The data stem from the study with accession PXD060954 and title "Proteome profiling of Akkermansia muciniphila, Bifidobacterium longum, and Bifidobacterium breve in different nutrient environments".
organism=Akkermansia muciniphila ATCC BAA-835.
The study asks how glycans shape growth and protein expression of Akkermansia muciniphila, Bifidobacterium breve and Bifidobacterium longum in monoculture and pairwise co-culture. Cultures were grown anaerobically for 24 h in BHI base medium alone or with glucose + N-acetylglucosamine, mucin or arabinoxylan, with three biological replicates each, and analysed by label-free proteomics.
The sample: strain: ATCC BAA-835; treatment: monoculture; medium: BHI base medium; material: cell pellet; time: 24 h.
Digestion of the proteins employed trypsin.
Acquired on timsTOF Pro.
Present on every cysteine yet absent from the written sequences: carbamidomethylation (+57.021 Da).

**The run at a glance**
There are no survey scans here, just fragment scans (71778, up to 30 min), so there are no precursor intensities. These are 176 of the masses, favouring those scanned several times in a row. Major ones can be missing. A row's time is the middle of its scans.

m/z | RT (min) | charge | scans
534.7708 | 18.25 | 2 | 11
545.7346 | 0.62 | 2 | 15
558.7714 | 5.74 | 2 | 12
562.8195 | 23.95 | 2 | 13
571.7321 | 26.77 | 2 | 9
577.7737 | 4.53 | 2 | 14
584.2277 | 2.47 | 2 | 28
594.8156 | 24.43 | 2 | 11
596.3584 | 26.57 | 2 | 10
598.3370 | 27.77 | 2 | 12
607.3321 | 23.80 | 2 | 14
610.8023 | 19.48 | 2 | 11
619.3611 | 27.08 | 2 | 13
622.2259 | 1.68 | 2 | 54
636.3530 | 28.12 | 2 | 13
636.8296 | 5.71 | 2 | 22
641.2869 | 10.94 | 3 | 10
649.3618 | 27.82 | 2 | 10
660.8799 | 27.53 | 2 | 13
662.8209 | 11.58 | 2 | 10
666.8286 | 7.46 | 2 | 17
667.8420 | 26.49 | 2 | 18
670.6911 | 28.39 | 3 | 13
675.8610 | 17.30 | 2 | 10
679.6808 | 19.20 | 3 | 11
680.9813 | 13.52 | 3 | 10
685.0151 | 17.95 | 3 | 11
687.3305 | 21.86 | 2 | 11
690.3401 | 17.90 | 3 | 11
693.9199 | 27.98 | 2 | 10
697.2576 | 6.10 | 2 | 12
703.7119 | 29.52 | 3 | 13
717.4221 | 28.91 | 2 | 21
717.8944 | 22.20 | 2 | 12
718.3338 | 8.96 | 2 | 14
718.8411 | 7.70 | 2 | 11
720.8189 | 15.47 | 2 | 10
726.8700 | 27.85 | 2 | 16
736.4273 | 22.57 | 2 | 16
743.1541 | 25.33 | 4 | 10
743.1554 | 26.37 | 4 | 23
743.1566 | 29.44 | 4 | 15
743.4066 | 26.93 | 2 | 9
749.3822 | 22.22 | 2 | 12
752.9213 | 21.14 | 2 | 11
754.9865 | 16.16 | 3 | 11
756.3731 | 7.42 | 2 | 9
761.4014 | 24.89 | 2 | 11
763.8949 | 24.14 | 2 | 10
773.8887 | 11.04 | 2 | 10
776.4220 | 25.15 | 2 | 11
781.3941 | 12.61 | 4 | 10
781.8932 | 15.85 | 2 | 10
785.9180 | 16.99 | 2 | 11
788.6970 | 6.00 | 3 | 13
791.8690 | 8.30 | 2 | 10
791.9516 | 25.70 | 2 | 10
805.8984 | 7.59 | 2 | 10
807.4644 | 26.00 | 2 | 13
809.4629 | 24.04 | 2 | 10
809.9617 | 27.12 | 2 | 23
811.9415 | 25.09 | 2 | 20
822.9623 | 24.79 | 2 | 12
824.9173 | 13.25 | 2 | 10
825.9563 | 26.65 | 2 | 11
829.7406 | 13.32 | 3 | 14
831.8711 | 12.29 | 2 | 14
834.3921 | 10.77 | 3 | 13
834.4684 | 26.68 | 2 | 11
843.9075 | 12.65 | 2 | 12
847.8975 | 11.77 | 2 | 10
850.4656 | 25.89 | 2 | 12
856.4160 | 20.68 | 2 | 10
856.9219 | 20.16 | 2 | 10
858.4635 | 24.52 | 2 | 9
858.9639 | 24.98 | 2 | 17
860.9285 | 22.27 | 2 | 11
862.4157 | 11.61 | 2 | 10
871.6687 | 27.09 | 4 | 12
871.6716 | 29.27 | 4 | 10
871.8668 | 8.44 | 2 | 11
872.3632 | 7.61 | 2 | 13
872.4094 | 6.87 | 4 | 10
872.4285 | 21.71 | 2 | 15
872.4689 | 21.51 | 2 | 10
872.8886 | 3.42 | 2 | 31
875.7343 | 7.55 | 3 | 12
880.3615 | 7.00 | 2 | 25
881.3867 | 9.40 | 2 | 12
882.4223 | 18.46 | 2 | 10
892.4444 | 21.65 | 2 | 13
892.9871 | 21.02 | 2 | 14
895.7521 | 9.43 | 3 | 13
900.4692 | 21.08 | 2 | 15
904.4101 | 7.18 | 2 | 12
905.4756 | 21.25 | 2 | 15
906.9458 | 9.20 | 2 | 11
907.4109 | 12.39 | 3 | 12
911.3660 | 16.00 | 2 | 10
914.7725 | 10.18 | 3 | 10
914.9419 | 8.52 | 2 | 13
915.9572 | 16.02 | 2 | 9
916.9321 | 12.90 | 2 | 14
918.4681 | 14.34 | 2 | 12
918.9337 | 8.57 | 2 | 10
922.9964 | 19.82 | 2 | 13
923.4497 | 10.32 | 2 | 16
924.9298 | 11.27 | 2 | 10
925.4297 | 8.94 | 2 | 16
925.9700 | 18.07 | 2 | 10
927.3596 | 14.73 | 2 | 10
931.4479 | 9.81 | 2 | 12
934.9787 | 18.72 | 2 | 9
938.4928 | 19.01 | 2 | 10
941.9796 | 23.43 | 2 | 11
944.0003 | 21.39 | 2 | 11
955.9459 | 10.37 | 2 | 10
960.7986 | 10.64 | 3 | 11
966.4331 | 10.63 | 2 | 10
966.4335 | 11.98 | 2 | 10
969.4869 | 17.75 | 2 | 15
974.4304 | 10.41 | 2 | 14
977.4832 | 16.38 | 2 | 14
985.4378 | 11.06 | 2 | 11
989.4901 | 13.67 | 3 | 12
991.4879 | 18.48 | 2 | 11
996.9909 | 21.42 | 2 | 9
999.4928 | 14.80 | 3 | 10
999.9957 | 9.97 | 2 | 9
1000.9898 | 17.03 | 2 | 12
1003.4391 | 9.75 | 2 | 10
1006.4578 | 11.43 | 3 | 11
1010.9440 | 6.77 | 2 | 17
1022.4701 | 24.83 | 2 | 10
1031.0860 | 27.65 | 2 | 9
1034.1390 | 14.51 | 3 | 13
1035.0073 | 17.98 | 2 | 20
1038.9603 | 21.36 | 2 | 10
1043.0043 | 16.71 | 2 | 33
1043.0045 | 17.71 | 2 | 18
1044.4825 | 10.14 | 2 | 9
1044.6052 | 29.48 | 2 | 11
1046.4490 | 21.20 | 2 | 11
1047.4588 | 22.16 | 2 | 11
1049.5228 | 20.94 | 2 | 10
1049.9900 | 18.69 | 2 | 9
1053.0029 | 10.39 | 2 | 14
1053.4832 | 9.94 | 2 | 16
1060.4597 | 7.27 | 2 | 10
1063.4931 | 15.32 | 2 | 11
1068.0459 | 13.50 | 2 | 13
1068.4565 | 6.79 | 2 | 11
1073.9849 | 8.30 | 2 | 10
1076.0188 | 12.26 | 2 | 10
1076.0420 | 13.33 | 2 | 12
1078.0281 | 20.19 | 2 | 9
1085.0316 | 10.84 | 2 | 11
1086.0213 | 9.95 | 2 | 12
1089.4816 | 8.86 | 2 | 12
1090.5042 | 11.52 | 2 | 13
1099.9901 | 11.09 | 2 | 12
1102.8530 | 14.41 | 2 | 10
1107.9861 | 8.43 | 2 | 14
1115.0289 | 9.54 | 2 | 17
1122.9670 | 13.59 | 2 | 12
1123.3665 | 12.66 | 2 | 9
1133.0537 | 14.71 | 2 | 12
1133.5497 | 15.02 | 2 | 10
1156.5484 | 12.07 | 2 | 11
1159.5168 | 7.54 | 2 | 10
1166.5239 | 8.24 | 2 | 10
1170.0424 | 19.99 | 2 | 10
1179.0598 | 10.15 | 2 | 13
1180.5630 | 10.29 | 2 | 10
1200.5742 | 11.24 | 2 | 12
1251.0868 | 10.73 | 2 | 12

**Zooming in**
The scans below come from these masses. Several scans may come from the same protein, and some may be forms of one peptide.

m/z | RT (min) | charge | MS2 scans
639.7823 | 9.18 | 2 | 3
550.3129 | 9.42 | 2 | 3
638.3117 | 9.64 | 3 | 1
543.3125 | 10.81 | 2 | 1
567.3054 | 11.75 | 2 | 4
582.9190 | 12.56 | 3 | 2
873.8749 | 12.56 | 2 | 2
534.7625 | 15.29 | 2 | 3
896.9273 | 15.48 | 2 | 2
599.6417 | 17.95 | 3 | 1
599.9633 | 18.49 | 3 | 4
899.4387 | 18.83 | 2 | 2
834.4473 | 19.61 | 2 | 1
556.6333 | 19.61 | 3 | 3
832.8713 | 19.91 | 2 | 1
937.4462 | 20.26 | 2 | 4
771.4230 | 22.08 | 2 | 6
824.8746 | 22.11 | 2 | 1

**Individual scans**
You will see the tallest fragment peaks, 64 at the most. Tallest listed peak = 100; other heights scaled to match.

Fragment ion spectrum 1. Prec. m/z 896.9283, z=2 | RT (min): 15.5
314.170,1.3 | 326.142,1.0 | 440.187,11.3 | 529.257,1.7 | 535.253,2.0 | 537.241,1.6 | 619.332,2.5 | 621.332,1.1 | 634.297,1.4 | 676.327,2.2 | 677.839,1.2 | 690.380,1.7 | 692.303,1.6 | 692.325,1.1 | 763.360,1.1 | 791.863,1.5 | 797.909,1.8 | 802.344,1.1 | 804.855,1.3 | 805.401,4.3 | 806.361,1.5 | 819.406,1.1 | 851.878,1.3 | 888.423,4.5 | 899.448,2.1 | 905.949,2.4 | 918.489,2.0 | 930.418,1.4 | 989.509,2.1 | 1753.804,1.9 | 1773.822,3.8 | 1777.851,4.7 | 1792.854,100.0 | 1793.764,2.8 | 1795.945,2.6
Leading candidate: TSHNPPAPEVLDLCDK
Match confidence: 90%
Could also be: none
Peak assignments: b3 at 326.142; b4 at 440.187; y4 at 535.253; b5 at 537.241; b6 at 634.297; b13-NH3^2+ at 677.839; y6 at 763.360; p-NH3^2+ at 888.423; p at 1792.854

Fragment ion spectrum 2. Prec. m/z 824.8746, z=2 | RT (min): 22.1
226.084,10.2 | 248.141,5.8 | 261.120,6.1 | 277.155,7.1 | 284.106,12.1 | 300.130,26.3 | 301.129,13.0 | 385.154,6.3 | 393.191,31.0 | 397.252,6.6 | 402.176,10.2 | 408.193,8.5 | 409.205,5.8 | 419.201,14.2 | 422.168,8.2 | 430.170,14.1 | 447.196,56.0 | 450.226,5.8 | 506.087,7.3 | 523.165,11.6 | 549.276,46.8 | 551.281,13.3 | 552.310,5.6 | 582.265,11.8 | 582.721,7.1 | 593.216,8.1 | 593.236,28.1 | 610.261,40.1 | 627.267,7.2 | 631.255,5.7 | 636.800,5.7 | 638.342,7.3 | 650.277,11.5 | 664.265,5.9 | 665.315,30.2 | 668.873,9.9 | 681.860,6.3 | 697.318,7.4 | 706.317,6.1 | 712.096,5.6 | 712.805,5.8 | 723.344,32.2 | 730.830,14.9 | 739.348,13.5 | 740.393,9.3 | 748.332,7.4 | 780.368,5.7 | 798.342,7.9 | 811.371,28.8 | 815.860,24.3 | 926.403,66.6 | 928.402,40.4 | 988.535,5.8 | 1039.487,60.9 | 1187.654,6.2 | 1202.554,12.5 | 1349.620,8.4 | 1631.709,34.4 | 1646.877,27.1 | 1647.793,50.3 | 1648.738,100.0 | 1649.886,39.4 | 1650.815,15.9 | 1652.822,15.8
Leading candidate: GNQFYLDFDGVMSR
Match confidence: 99%
Could also be: none
Peak assignments: int. YL at 277.155; b3 at 300.130; y3 at 393.191; a4 at 419.201; b4-NH3 at 430.170; b4 at 447.196; y5 at 549.276; a5 at 582.265; b5-NH3 at 593.236; b5 at 610.261; b6-NH3 at 706.317; b6 at 723.344; y12-NH3^2+ at 730.830; y12^2+ at 739.348; y7 at 811.371; p-H2O^2+ at 815.860; y8 at 926.403; y9 at 1039.487; y10 at 1202.554; y11 at 1349.620; p at 1648.738

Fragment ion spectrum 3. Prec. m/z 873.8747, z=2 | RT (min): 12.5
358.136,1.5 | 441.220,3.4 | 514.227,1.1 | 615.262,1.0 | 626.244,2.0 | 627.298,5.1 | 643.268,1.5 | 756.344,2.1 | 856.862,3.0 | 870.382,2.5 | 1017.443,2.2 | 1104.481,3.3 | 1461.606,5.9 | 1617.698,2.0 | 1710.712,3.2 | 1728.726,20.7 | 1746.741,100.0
Leading candidate: EGVNNESFNEWHER
Match confidence: 99%
Could also be: none
Peak assignments: y3 at 441.220; b5 at 514.227; b6-NH3 at 626.244; y4 at 627.298; b6 at 643.268; y5 at 756.344; y6 at 870.382; y7 at 1017.443; y8 at 1104.481; y11 at 1461.606; y13 at 1617.698; p at 1746.741

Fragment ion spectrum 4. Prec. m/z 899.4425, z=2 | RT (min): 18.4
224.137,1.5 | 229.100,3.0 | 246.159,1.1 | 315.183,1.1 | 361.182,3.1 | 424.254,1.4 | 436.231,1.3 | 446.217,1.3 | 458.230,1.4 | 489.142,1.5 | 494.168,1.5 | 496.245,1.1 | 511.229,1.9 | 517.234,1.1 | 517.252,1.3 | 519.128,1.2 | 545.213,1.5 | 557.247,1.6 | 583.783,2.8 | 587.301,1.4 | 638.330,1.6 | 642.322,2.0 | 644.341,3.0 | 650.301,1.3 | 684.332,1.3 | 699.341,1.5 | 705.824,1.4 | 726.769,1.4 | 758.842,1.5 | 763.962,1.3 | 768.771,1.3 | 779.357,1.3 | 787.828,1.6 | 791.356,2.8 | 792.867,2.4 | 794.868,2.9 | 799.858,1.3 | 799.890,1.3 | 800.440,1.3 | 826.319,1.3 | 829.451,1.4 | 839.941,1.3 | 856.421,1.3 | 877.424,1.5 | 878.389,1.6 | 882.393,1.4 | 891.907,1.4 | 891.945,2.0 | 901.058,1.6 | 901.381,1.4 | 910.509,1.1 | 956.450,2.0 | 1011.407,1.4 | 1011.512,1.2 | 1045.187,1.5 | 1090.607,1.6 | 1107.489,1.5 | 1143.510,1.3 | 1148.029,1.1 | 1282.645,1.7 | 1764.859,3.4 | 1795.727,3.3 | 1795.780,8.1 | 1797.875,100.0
Leading candidate: TVEWKPTGFYLN[Deamidated]GER
Match confidence: 25%
Could also be: none
Peak assignments: y3 at 361.182; b5 at 644.341; y7-NH3 at 882.393; y8 at 956.450; y11 at 1282.645; p at 1797.875

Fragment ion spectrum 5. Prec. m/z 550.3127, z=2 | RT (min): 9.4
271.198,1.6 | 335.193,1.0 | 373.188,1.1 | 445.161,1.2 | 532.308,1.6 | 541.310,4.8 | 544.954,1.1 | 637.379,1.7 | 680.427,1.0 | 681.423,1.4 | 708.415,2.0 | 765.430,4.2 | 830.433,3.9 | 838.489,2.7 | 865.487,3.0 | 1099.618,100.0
Leading candidate: IRPQAAAGTSK
Match confidence: 90%
Could also be: none
Peak assignments: y3 at 335.193; p-H2O^2+ at 541.310; b6 at 637.379; b7 at 708.415; b8 at 765.430; y9 at 830.433; p at 1099.618

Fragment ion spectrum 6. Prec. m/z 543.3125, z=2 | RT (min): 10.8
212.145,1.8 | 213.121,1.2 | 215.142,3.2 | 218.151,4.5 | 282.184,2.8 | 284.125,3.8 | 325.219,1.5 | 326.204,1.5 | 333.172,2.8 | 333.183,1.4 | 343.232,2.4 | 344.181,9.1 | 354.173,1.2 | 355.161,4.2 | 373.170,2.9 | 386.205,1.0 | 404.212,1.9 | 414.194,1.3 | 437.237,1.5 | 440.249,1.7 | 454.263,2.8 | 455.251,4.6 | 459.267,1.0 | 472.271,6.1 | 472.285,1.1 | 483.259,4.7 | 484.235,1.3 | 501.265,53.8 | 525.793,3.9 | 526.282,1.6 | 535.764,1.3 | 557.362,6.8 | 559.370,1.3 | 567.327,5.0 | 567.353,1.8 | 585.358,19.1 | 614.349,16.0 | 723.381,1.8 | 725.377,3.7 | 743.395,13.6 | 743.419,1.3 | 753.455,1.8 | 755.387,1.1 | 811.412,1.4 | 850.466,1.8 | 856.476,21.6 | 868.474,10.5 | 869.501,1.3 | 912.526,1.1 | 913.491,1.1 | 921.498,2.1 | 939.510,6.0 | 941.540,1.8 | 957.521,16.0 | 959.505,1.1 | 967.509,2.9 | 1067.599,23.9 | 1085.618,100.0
Leading candidate: KTLEIPADAK
Match confidence: 99%
Could also be: none
Peak assignments: b2-NH3 at 213.121; y2 at 218.151; int. PAD at 284.125; b3-H2O at 325.219; b3-NH3 at 326.204; y3 at 333.172; b3 at 343.232; int. TLE at 344.181; int. PADA at 355.161; y4-H2O at 386.205; y4 at 404.212; b4-H2O at 454.263; b4-NH3 at 455.251; b4 at 472.271; y5-H2O at 483.259; y5-NH3 at 484.235; y5 at 501.265; a5 at 557.362; b5-H2O at 567.353; b5 at 585.358; y6 at 614.349; y7-H2O at 725.377; y7 at 743.395; b7 at 753.455; b8-H2O at 850.466; y8 at 856.476; b8 at 868.474; b9-H2O at 921.498; b9 at 939.510; y9 at 957.521; p at 1085.618

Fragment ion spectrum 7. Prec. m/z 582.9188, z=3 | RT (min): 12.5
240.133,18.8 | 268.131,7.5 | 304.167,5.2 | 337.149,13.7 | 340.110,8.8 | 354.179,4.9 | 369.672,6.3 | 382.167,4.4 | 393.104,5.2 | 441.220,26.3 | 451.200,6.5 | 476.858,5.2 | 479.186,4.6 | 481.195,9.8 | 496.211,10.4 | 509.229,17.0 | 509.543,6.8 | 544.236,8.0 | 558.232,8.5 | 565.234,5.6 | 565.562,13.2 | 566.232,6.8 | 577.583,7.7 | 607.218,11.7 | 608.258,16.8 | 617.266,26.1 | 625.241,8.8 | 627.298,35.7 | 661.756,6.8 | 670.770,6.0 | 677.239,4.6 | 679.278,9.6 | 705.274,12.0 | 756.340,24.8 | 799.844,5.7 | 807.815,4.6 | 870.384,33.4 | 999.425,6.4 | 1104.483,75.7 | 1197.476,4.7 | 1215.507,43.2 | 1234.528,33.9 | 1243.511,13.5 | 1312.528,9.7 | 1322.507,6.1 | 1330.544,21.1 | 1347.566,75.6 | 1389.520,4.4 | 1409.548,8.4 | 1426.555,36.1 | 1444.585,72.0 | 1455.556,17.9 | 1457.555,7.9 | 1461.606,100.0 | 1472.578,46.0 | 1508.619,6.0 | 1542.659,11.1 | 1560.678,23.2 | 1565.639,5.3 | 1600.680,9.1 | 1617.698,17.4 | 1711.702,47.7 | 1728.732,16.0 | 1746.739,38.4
Same neutral mass as scan 3, at another charge and at about the same time. Shared peaks include scan 3's y3, y4, y5, y6, y8, y11 and y13.
Leading candidate: EGVNNESFNEWHER
Match confidence: 99%
Could also be: none
Peak assignments: b3-H2O at 268.131; y5-H2O^2+ at 369.672; b4-H2O at 382.167; y3 at 441.220; b5-H2O at 496.211; y7^2+ at 509.229; y8-NH3^2+ at 544.236; y9-H2O^2+ at 608.258; y9^2+ at 617.266; y4 at 627.298; y5 at 756.340; y6 at 870.384; y8 at 1104.483; y9-H2O at 1215.507; y10-NH3 at 1330.544; y10 at 1347.566; b12-NH3 at 1426.555; y11-NH3 at 1444.585; y11 at 1461.606; y12-H2O at 1542.659; y12 at 1560.678; y13-NH3 at 1600.680; y13 at 1617.698; p at 1746.739

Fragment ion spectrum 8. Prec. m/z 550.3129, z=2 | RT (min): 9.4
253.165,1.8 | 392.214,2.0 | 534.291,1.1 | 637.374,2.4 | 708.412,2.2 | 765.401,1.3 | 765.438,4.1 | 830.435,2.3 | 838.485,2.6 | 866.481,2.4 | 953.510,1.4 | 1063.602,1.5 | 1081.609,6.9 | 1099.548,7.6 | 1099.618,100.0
The same precursor as scan 5 and at about the same time. Recurring here: scan 5's b6, b7, b8 and y9.
Leading candidate: IRPQAAAGTSK
Match confidence: 90%
Could also be: none
Peak assignments: b2-NH3 at 253.165; y4 at 392.214; y6 at 534.291; b6 at 637.374; b7 at 708.412; b8 at 765.438; y9 at 830.435; a9 at 838.485; b9 at 866.481; b10 at 953.510; p at 1099.618

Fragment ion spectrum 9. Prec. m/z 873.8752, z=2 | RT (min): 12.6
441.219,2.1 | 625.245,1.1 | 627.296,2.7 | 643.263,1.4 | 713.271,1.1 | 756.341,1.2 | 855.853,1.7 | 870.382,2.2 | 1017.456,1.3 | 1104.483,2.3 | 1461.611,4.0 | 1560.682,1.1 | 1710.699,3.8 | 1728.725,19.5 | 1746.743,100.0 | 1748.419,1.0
The same precursor as scan 3 and at about the same time. The peaks in common include scan 3's b6, y3, y4, y5, y6, y7, y8 and y11.
Leading candidate: EGVNNESFNEWHER
Match confidence: 90%
Could also be: none
Peak assignments: y3 at 441.219; y4 at 627.296; b6 at 643.263; b7-NH3 at 713.271; y5 at 756.341; y6 at 870.382; y7 at 1017.456; y8 at 1104.483; y11 at 1461.611; y12 at 1560.682; p at 1746.743

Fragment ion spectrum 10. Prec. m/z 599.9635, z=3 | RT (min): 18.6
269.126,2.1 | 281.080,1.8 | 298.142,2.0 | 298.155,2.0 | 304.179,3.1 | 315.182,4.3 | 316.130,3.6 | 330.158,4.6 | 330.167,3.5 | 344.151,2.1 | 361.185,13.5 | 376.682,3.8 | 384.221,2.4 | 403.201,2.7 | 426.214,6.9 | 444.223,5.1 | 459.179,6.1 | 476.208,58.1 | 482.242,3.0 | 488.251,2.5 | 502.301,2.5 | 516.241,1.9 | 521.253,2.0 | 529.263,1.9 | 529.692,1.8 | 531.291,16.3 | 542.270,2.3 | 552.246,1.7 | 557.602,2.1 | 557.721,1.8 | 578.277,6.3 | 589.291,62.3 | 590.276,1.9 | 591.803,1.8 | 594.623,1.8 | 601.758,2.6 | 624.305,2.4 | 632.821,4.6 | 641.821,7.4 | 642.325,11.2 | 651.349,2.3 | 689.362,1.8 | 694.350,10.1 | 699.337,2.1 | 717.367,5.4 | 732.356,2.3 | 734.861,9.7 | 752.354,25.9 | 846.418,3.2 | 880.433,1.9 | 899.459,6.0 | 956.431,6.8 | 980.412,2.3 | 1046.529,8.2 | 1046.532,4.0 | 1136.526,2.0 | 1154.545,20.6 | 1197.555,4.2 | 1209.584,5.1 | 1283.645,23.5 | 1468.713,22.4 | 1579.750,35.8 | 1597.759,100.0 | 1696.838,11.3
Leading candidate: TVEWKPTGFYLN[Deamidated]GER
Match confidence: 99%
Could also be: none
Peak assignments: int. WK at 315.182; int. EW at 316.130; b3 at 330.167; y3-NH3 at 344.151; y3 at 361.185; y6^2+ at 376.682; int. KPTG at 384.221; int. EWK-H2O at 426.214; int. EWK at 444.223; y4-NH3 at 459.179; y4 at 476.208; a4 at 488.251; b4 at 516.241; y5 at 589.291; y11-H2O^2+ at 632.821; y11^2+ at 641.821; y11^2+ isotope at 642.325; y12^2+ at 734.861; y6 at 752.354; b8 at 899.459; y8 at 956.431; b9 at 1046.532; y10-H2O at 1136.526; y10 at 1154.545; b10 at 1209.584; y12 at 1468.713; y13-H2O at 1579.750; y13 at 1597.759; y14 at 1696.838

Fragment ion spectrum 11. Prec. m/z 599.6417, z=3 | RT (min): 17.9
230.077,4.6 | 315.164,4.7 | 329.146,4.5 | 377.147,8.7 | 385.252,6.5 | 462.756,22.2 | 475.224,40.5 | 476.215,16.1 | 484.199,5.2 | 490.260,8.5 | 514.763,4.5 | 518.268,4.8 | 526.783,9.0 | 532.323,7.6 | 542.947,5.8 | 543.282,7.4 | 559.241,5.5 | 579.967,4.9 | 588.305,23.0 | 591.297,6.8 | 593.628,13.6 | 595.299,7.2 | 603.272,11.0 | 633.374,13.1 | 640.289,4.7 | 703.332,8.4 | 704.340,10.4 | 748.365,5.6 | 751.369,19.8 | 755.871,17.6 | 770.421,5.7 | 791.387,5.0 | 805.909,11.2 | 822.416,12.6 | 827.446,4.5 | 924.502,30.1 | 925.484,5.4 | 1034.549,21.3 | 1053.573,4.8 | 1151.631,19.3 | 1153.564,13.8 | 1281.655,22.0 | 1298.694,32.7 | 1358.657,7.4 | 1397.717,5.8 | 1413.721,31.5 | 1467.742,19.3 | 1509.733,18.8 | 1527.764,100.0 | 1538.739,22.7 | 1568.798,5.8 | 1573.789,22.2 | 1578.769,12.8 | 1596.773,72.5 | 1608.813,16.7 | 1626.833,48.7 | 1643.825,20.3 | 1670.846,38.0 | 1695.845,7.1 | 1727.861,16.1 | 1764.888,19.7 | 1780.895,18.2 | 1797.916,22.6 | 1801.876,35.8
Against scan 10, this peptide measures about 0.97 Da lighter. Shifted by that mass: scan 10's y10 to 1153.564, y12 to 1467.742, y13 to 1596.773, y14 to 1695.845.
Leading candidate: TVEWKPTGFYLNGER
Match confidence: 90%
Could also be: none
Peak assignments: y4 at 475.224; b9-H2O^2+ at 514.763; y5 at 588.305; p-H2O^3+ at 593.628; y6 at 751.369; y10 at 1153.564; y11 at 1281.655; y12 at 1467.742; y13-H2O at 1578.769; y13 at 1596.773; y14 at 1695.845
Likely co-fragmented peptide: ATVNDFVQPGHTFPLR, 3+, precursor 600.31. Ions: y3 at 385.252; y4 at 532.323; y5 at 633.374; y7 at 827.446; y8 at 924.502; y10 at 1151.631; y11 at 1298.694; y12 at 1413.721; y13 at 1527.764; y14 at 1626.833

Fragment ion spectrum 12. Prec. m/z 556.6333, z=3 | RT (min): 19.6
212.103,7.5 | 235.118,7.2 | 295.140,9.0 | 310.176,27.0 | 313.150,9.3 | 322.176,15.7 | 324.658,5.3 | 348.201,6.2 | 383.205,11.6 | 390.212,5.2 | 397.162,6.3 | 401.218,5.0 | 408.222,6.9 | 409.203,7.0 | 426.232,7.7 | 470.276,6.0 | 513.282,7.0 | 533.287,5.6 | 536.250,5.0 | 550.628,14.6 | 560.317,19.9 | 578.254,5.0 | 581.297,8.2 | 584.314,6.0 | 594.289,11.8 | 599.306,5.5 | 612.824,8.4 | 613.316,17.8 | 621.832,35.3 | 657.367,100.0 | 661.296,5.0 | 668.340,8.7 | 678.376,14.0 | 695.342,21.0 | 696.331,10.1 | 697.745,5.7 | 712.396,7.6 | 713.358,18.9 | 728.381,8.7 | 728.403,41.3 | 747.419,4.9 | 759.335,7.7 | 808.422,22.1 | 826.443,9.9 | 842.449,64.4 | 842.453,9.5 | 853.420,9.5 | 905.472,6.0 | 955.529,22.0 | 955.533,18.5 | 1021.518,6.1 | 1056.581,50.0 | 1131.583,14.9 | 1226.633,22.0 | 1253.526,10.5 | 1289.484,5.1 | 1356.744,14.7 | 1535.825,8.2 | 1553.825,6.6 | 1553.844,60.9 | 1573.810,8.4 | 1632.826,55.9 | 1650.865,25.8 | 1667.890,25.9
Leading candidate: NPTLWTLNAPHLYK
Match confidence: 99%
Could also be: none
Peak assignments: b2 at 212.103; int. PH at 235.118; b3-H2O at 295.140; y2 at 310.176; b3 at 313.150; int. PHL at 348.201; int. TLW-H2O at 383.205; int. TLW at 401.218; b4-H2O at 408.222; b4-NH3 at 409.203; b4 at 426.232; p-H2O^3+ at 550.628; y4 at 560.317; y10-H2O^2+ at 612.824; y10-NH3^2+ at 613.316; y10^2+ at 621.832; y5 at 657.367; y11^2+ at 678.376; b6-H2O at 695.342; b6-NH3 at 696.331; int. PTLWTL at 712.396; b6 at 713.358; y6 at 728.403; b7-H2O at 808.422; b7 at 826.443; y7 at 842.453; y8 at 955.533; y9 at 1056.581; y13-H2O at 1535.825; y13 at 1553.844; p at 1667.890

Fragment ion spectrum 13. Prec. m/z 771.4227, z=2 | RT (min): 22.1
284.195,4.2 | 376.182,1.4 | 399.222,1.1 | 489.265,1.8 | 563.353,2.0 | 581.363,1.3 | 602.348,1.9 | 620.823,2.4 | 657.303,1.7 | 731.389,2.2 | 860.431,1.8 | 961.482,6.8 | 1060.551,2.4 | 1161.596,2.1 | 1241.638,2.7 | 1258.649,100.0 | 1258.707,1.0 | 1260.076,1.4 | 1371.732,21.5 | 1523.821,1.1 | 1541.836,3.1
Leading candidate: AVIPTVTEEILDGGK
Match confidence: 99%
Could also be: none
Peak assignments: b3 at 284.195; y4 at 376.182; int. PTVT at 399.222; y5 at 489.265; b6-H2O at 563.353; b6 at 581.363; y6 at 602.348; y12-H2O^2+ at 620.823; int. PTVTEE at 657.303; y7 at 731.389; y8 at 860.431; y9 at 961.482; y10 at 1060.551; y11 at 1161.596; y12 at 1258.649; y13 at 1371.732; p at 1541.836

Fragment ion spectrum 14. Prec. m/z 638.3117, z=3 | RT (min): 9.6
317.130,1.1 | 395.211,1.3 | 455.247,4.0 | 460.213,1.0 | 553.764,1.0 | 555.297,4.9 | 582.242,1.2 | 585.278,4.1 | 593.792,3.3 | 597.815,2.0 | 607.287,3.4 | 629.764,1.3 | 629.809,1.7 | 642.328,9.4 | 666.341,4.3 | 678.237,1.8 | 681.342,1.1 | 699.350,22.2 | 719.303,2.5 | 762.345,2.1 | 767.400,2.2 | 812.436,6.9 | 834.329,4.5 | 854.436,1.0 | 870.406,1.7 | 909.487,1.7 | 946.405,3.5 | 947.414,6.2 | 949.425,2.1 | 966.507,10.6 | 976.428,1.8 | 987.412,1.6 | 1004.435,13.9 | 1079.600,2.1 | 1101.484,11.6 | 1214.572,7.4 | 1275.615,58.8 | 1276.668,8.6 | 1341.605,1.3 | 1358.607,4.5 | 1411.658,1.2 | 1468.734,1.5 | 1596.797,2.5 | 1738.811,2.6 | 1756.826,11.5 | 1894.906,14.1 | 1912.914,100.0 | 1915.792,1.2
Leading candidate: GVCQHHDLGPLGSAAHTR
Match confidence: 99%
Could also be: none
Peak assignments: b3 at 317.130; y3-H2O at 395.211; y9^2+ at 455.247; y5 at 555.297; b5 at 582.242; y12^2+ at 597.815; y6 at 642.328; y13^2+ at 666.341; y7-H2O at 681.342; y7 at 699.350; b6 at 719.303; y8 at 812.436; b7 at 834.329; y16-NH3^2+ at 870.406; y9 at 909.487; b8 at 947.414; y10 at 966.507; b9-NH3 at 987.412; b9 at 1004.435; y11 at 1079.600; b10 at 1101.484; b11 at 1214.572; b13-NH3 at 1341.605; b13 at 1358.607; b14-H2O at 1411.658; y14 at 1468.734; y15 at 1596.797; b17 at 1738.811; y16 at 1756.826; p at 1912.914

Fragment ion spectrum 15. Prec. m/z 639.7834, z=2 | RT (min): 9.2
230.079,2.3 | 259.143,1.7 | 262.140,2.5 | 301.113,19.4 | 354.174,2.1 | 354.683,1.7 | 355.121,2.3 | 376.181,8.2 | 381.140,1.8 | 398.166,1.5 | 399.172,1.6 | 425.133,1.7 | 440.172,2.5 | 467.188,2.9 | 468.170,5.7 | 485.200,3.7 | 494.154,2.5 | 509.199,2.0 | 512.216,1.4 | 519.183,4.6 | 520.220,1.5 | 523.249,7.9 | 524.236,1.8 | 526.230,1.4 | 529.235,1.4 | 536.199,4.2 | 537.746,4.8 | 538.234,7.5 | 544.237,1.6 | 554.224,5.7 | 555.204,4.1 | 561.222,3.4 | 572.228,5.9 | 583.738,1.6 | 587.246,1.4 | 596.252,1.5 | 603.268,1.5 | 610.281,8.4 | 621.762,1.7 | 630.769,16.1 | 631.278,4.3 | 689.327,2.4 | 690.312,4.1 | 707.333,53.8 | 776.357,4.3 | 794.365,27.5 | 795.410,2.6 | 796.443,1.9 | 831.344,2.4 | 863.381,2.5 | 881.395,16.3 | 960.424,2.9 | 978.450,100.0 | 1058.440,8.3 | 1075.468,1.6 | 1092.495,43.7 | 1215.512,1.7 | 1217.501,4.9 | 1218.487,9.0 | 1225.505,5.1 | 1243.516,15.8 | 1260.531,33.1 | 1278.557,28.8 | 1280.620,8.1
Leading candidate: ADNPSSPSFNDK
Match confidence: 99%
Could also be: none
Peak assignments: y2 at 262.140; b3 at 301.113; y6^2+ at 354.174; y3 at 376.181; b4-NH3 at 381.140; b4 at 398.166; b5-H2O at 467.188; b5-NH3 at 468.170; b5 at 485.200; y4 at 523.249; y10-H2O^2+ at 537.746; y10-NH3^2+ at 538.234; a6 at 544.237; b6-H2O at 554.224; b6-NH3 at 555.204; b6 at 572.228; y5 at 610.281; y6-H2O at 689.327; y6-NH3 at 690.312; y6 at 707.333; y7-H2O at 776.357; y7 at 794.365; y8-H2O at 863.381; y8 at 881.395; y9 at 978.450; y10-NH3 at 1075.468; y10 at 1092.495; p at 1278.557

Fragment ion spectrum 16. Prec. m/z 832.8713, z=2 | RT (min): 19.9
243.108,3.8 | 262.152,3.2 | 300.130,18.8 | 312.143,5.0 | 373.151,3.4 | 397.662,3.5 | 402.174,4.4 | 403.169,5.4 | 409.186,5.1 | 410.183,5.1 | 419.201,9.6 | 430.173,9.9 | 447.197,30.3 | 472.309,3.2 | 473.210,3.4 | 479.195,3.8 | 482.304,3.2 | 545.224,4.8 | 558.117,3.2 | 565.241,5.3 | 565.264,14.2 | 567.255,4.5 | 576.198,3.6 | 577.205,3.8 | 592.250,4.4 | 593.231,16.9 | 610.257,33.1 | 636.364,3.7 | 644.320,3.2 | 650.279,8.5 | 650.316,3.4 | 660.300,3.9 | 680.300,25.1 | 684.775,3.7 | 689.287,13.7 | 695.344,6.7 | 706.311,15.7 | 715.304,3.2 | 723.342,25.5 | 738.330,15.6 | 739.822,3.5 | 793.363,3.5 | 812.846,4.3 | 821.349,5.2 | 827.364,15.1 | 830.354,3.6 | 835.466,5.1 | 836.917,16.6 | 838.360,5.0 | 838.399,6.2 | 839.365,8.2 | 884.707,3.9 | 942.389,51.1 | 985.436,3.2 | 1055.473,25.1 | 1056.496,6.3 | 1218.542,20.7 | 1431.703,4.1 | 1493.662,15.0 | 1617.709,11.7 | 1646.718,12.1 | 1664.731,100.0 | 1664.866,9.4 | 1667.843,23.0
Against scan 2, this peptide measures about 15.99 Da heavier. The peaks in common include that scan's b3, b4, b5 and b6. Moved by the same mass: that scan's y3 to 409.186, y5 to 565.264, y7 to 827.364, y8 to 942.389, y9 to 1055.473.
Leading candidate: GNQFYLDFDGVM[Oxidation]SR
Match confidence: 99%
Could also be: none
Peak assignments: int. NQ at 243.108; y2 at 262.152; b3 at 300.130; y3 at 409.186; a4 at 419.201; b4-NH3 at 430.173; b4 at 447.197; y5 at 565.264; b5-H2O at 592.250; b5-NH3 at 593.231; b5 at 610.257; y6 at 680.300; a6 at 695.344; b6-NH3 at 706.311; b6 at 723.342; y12-H2O^2+ at 738.330; b7-NH3 at 821.349; y7 at 827.364; b7 at 838.360; y8 at 942.389; b8 at 985.436; y9 at 1055.473; y10 at 1218.542; y12 at 1493.662; p at 1664.731

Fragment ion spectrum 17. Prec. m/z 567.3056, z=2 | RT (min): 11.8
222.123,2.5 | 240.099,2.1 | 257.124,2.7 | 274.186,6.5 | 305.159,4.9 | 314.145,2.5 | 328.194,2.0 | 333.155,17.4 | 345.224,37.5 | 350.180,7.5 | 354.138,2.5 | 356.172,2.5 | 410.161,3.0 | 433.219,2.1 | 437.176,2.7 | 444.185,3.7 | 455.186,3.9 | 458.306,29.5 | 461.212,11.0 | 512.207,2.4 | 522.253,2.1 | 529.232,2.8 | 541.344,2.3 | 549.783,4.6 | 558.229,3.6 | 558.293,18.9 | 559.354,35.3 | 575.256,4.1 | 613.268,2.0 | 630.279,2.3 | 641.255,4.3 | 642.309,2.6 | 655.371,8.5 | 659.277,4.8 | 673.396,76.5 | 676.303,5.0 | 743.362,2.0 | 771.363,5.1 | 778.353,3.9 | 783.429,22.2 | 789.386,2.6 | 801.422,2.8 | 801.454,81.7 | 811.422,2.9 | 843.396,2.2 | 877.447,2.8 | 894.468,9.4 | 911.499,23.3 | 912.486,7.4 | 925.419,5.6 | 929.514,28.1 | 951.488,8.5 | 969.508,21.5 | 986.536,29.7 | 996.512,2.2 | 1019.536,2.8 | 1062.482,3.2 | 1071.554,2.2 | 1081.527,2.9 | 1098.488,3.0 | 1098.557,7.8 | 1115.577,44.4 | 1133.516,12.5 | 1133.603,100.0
Leading candidate: FGQQNTIAVR
Match confidence: 99%
Could also be: none
Peak assignments: int. QQ at 257.124; y2 at 274.186; a3 at 305.159; int. GQQ at 314.145; y3-NH3 at 328.194; b3 at 333.155; y3 at 345.224; a4 at 433.219; b4-NH3 at 444.185; y4 at 458.306; b4 at 461.212; y5-H2O at 541.344; b5-NH3 at 558.229; y5 at 559.354; b5 at 575.256; b6-NH3 at 659.277; y6 at 673.396; b6 at 676.303; b7 at 789.386; y7 at 801.454; b8-NH3 at 843.396; y8-H2O at 911.499; y8-NH3 at 912.486; y8 at 929.514; y9-NH3 at 969.508; y9 at 986.536; p at 1133.603

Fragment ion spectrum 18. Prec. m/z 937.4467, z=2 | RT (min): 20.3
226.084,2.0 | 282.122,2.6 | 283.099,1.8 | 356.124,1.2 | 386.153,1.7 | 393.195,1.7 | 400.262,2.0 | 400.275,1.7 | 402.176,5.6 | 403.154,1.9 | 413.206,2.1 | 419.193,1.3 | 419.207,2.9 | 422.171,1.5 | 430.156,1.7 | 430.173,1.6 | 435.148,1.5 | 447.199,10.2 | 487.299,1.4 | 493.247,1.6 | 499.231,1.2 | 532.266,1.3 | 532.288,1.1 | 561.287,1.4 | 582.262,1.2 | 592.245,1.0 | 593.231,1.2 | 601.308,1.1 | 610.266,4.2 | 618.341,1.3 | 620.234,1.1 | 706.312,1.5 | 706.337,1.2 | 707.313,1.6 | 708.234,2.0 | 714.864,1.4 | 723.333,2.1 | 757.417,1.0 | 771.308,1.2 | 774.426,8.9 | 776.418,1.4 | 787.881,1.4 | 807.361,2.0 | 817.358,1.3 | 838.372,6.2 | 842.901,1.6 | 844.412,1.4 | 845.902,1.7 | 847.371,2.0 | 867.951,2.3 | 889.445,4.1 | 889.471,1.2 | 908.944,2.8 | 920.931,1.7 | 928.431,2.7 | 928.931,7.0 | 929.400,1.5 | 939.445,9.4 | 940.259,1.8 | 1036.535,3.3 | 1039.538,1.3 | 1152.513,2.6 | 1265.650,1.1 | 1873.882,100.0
Compared with scan 2, the neutral mass is about 225.14 Da heavier. Recurring here: that scan's b4, b5 and b6. Shifted by that mass: scan 2's y3 to 618.341 (y5 here), y5 to 774.426 (y7 here), y7 to 1036.535 (y9 here).
Leading candidate: GNQFYLDFDGVMSRPK
Match confidence: 99%
Could also be: none
Peak assignments: b3-H2O at 282.122; b3-NH3 at 283.099; y3 at 400.262; int. FDGV at 419.193; b4-NH3 at 430.173; int. DFDG at 435.148; b4 at 447.199; y4 at 487.299; a5 at 582.262; b5-H2O at 592.245; b5-NH3 at 593.231; y5-NH3 at 601.308; b5 at 610.266; y5 at 618.341; b6-NH3 at 706.312; b6 at 723.333; y7-NH3 at 757.417; y7 at 774.426; y13^2+ at 787.881; b14-NH3^2+ at 807.361; b7 at 838.372; y14-H2O^2+ at 842.901; y8 at 889.445; y15^2+ at 908.944; p-H2O^2+ at 928.431; p-NH3^2+ at 928.931; y9 at 1036.535; p at 1873.882

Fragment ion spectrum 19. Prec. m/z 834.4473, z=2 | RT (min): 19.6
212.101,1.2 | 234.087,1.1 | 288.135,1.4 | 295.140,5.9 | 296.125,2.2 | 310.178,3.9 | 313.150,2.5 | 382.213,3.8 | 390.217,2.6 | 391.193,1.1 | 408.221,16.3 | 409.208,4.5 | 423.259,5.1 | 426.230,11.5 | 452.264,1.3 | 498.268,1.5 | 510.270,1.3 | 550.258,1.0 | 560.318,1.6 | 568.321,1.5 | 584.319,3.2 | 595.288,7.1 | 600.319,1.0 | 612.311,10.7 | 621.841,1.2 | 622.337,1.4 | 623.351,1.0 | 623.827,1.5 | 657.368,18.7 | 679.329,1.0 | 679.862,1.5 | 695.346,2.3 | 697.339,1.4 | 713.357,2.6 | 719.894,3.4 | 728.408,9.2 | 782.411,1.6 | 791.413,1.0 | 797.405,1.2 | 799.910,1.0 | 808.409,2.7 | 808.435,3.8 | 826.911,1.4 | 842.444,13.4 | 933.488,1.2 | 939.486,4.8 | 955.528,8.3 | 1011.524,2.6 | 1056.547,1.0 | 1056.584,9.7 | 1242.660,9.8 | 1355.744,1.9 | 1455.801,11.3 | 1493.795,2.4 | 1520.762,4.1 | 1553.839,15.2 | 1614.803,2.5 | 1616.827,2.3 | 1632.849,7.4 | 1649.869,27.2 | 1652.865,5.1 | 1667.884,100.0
The same neutral mass as scan 12, in a different charge state and at about the same time. Recurring here: that scan's y4, y5, y6, y7, y8, y9, y10^2+ and y13.
Leading candidate: NPTLWTLNAPHLYK
Match confidence: 99%
Could also be: none
Peak assignments: b2 at 212.101; int. WT at 288.135; b3-H2O at 295.140; b3-NH3 at 296.125; y2 at 310.178; b3 at 313.150; b4-H2O at 408.221; b4-NH3 at 409.208; y3 at 423.259; b4 at 426.230; int. PTLW at 498.268; y4 at 560.318; a5 at 584.319; b5-NH3 at 595.288; b5 at 612.311; y10^2+ at 621.841; y10^2+ isotope at 622.337; y5 at 657.368; b12^2+ at 679.862; b6-H2O at 695.346; b6 at 713.357; y12-H2O^2+ at 719.894; y6 at 728.408; b7-H2O at 808.435; y7 at 842.444; y8 at 955.528; b9 at 1011.524; y9 at 1056.584; y10 at 1242.660; y11 at 1355.744; y13 at 1553.839; p at 1667.884

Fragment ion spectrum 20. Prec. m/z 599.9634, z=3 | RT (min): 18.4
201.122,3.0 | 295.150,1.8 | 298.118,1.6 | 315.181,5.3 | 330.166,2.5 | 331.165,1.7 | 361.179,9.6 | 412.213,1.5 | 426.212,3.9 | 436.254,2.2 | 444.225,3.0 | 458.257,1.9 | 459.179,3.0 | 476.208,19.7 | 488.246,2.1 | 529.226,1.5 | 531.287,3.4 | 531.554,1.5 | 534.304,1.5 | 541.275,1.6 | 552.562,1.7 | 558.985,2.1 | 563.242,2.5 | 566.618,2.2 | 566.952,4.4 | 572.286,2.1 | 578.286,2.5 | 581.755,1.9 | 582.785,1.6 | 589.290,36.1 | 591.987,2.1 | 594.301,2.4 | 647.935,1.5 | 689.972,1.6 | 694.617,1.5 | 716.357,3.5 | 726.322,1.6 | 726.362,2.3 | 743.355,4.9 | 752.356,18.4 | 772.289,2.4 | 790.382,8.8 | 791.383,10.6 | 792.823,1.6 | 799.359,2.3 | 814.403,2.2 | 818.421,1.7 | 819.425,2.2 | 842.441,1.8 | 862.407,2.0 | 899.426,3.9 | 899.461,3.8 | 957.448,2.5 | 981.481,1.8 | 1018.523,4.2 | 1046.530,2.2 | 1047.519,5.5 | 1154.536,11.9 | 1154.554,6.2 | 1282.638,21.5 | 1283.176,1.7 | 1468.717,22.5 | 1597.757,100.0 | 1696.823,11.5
Same precursor as scan 10 and at about the same time. The peaks in common include scan 10's y3, y4, y5, y6, y10, y12, y13 and y14.
Leading candidate: TVEWKPTGFYLN[Deamidated]GER
Match confidence: 99%
Could also be: none
Peak assignments: b2 at 201.122; y5^2+ at 295.150; int. WK at 315.181; b3 at 330.166; y3 at 361.179; int. EWK-H2O at 426.212; int. EWK at 444.225; y4-NH3 at 459.179; y4 at 476.208; int. EWKP at 541.275; y5 at 589.290; y6 at 752.356; y13-H2O^2+ at 790.382; b7 at 842.441; y7 at 899.426; b8 at 899.461; b9 at 1046.530; y10 at 1154.554; y11 at 1282.638; y12 at 1468.717; y13 at 1597.757; y14 at 1696.823

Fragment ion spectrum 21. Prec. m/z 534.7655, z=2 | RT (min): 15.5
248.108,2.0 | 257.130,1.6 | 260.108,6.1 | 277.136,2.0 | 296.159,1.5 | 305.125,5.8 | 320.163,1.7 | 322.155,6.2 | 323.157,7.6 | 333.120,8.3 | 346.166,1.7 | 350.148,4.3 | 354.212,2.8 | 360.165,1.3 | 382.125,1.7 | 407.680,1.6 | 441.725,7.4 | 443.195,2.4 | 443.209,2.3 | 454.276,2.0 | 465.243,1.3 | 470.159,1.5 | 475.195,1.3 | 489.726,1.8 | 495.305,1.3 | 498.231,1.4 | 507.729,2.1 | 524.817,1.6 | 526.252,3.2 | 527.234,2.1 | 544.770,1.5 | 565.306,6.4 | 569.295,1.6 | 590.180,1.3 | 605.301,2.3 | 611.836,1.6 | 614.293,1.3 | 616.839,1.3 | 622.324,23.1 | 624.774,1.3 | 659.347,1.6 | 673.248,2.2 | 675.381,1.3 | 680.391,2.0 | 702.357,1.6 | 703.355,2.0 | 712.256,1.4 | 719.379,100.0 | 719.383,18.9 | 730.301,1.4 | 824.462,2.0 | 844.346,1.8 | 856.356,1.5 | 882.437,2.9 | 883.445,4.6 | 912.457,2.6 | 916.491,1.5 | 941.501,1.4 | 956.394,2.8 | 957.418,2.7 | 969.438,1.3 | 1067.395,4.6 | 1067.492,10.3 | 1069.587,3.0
Leading candidate: WYPGGGIYR
Match confidence: 99%
Could also be: none
Peak assignments: a2 at 322.155; b2 at 350.148; y8^2+ at 441.725; p-NH3^2+ at 526.252; y5 at 565.306; y6-NH3 at 605.301; y6 at 622.324; y7-NH3 at 702.357; y7 at 719.383; y8 at 882.437

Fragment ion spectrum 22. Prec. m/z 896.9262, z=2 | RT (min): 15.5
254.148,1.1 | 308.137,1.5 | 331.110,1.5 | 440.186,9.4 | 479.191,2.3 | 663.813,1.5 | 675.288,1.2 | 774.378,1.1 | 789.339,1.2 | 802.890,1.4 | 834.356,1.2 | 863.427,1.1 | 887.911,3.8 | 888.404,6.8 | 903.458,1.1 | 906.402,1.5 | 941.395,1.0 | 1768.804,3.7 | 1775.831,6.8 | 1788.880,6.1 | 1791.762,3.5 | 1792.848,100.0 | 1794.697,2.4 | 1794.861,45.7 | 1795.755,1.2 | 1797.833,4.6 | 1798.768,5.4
Leading candidate: TSHNPPAPEVLDLCDK
Match confidence: 60%
Could also be: none
Peak assignments: b3-H2O at 308.137; b4 at 440.186; y14^2+ at 802.890; p-H2O^2+ at 887.911; p-NH3^2+ at 888.404; p at 1792.848

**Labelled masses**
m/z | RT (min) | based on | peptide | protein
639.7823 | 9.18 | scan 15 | ADNPSSPSFNDK | Glycoside hydrolase family 2 sugar binding (B2UMS6)
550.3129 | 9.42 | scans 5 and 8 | IRPQAAAGTSK | Glycoside hydrolase family 2 sugar binding (B2UMS6)
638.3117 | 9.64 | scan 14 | GVCQHHDLGPLGSAAHTR | Glycoside hydrolase family 2 sugar binding (B2UMS6)
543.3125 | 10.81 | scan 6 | KTLEIPADAK | Glycoside hydrolase family 2 sugar binding (B2UMS6)
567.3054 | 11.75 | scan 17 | FGQQNTIAVR | Glycoside hydrolase family 2 sugar binding (B2UMS6)
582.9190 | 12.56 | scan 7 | EGVNNESFNEWHER | Glycoside hydrolase family 2 sugar binding (B2UMS6)
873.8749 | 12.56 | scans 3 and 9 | EGVNNESFNEWHER | Glycoside hydrolase family 2 sugar binding (B2UMS6)
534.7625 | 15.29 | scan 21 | WYPGGGIYR | Glycoside hydrolase family 2 sugar binding (B2UMS6)
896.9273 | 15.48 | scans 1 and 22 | TSHNPPAPEVLDLCDK | Glycoside hydrolase family 2 sugar binding (B2UMS6)
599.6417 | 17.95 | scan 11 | TVEWKPTGFYLNGER | Glycoside hydrolase family 2 sugar binding (B2UMS6)
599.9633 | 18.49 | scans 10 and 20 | TVEWKPTGFYLN[Deamidated]GER | Glycoside hydrolase family 2 sugar binding (B2UMS6)
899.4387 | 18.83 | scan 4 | TVEWKPTGFYLN[Deamidated]GER (only a guess) | Glycoside hydrolase family 2 sugar binding (B2UMS6), if the peptide is right
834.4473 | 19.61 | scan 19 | NPTLWTLNAPHLYK | Glycoside hydrolase family 2 sugar binding (B2UMS6)
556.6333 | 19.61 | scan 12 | NPTLWTLNAPHLYK | Glycoside hydrolase family 2 sugar binding (B2UMS6)
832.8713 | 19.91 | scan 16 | GNQFYLDFDGVM[Oxidation]SR | Glycoside hydrolase family 2 sugar binding (B2UMS6)
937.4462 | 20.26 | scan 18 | GNQFYLDFDGVMSRPK | Glycoside hydrolase family 2 sugar binding (B2UMS6)
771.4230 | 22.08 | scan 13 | AVIPTVTEEILDGGK | Glycoside hydrolase family 2 sugar binding (B2UMS6)
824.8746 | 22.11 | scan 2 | GNQFYLDFDGVMSR | Glycoside hydrolase family 2 sugar binding (B2UMS6)

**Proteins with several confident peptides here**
- Scans 1, 2, 3, 5, 6, 7, 8, 9, 10, 11, 12, 13, 14, 15, 16, 17, 18, 19, 20 and 21: 13 peptides of Glycoside hydrolase family 2 sugar binding (Amuc_0290, B2UMS6). These scans cover residues 187-209, 247-272, 300-309, 319-327, 371-385, 413-426, 449-463, 468-485, 504-519 and 537-550 of its 986 residues. Scans 4 and 22 may belong here too.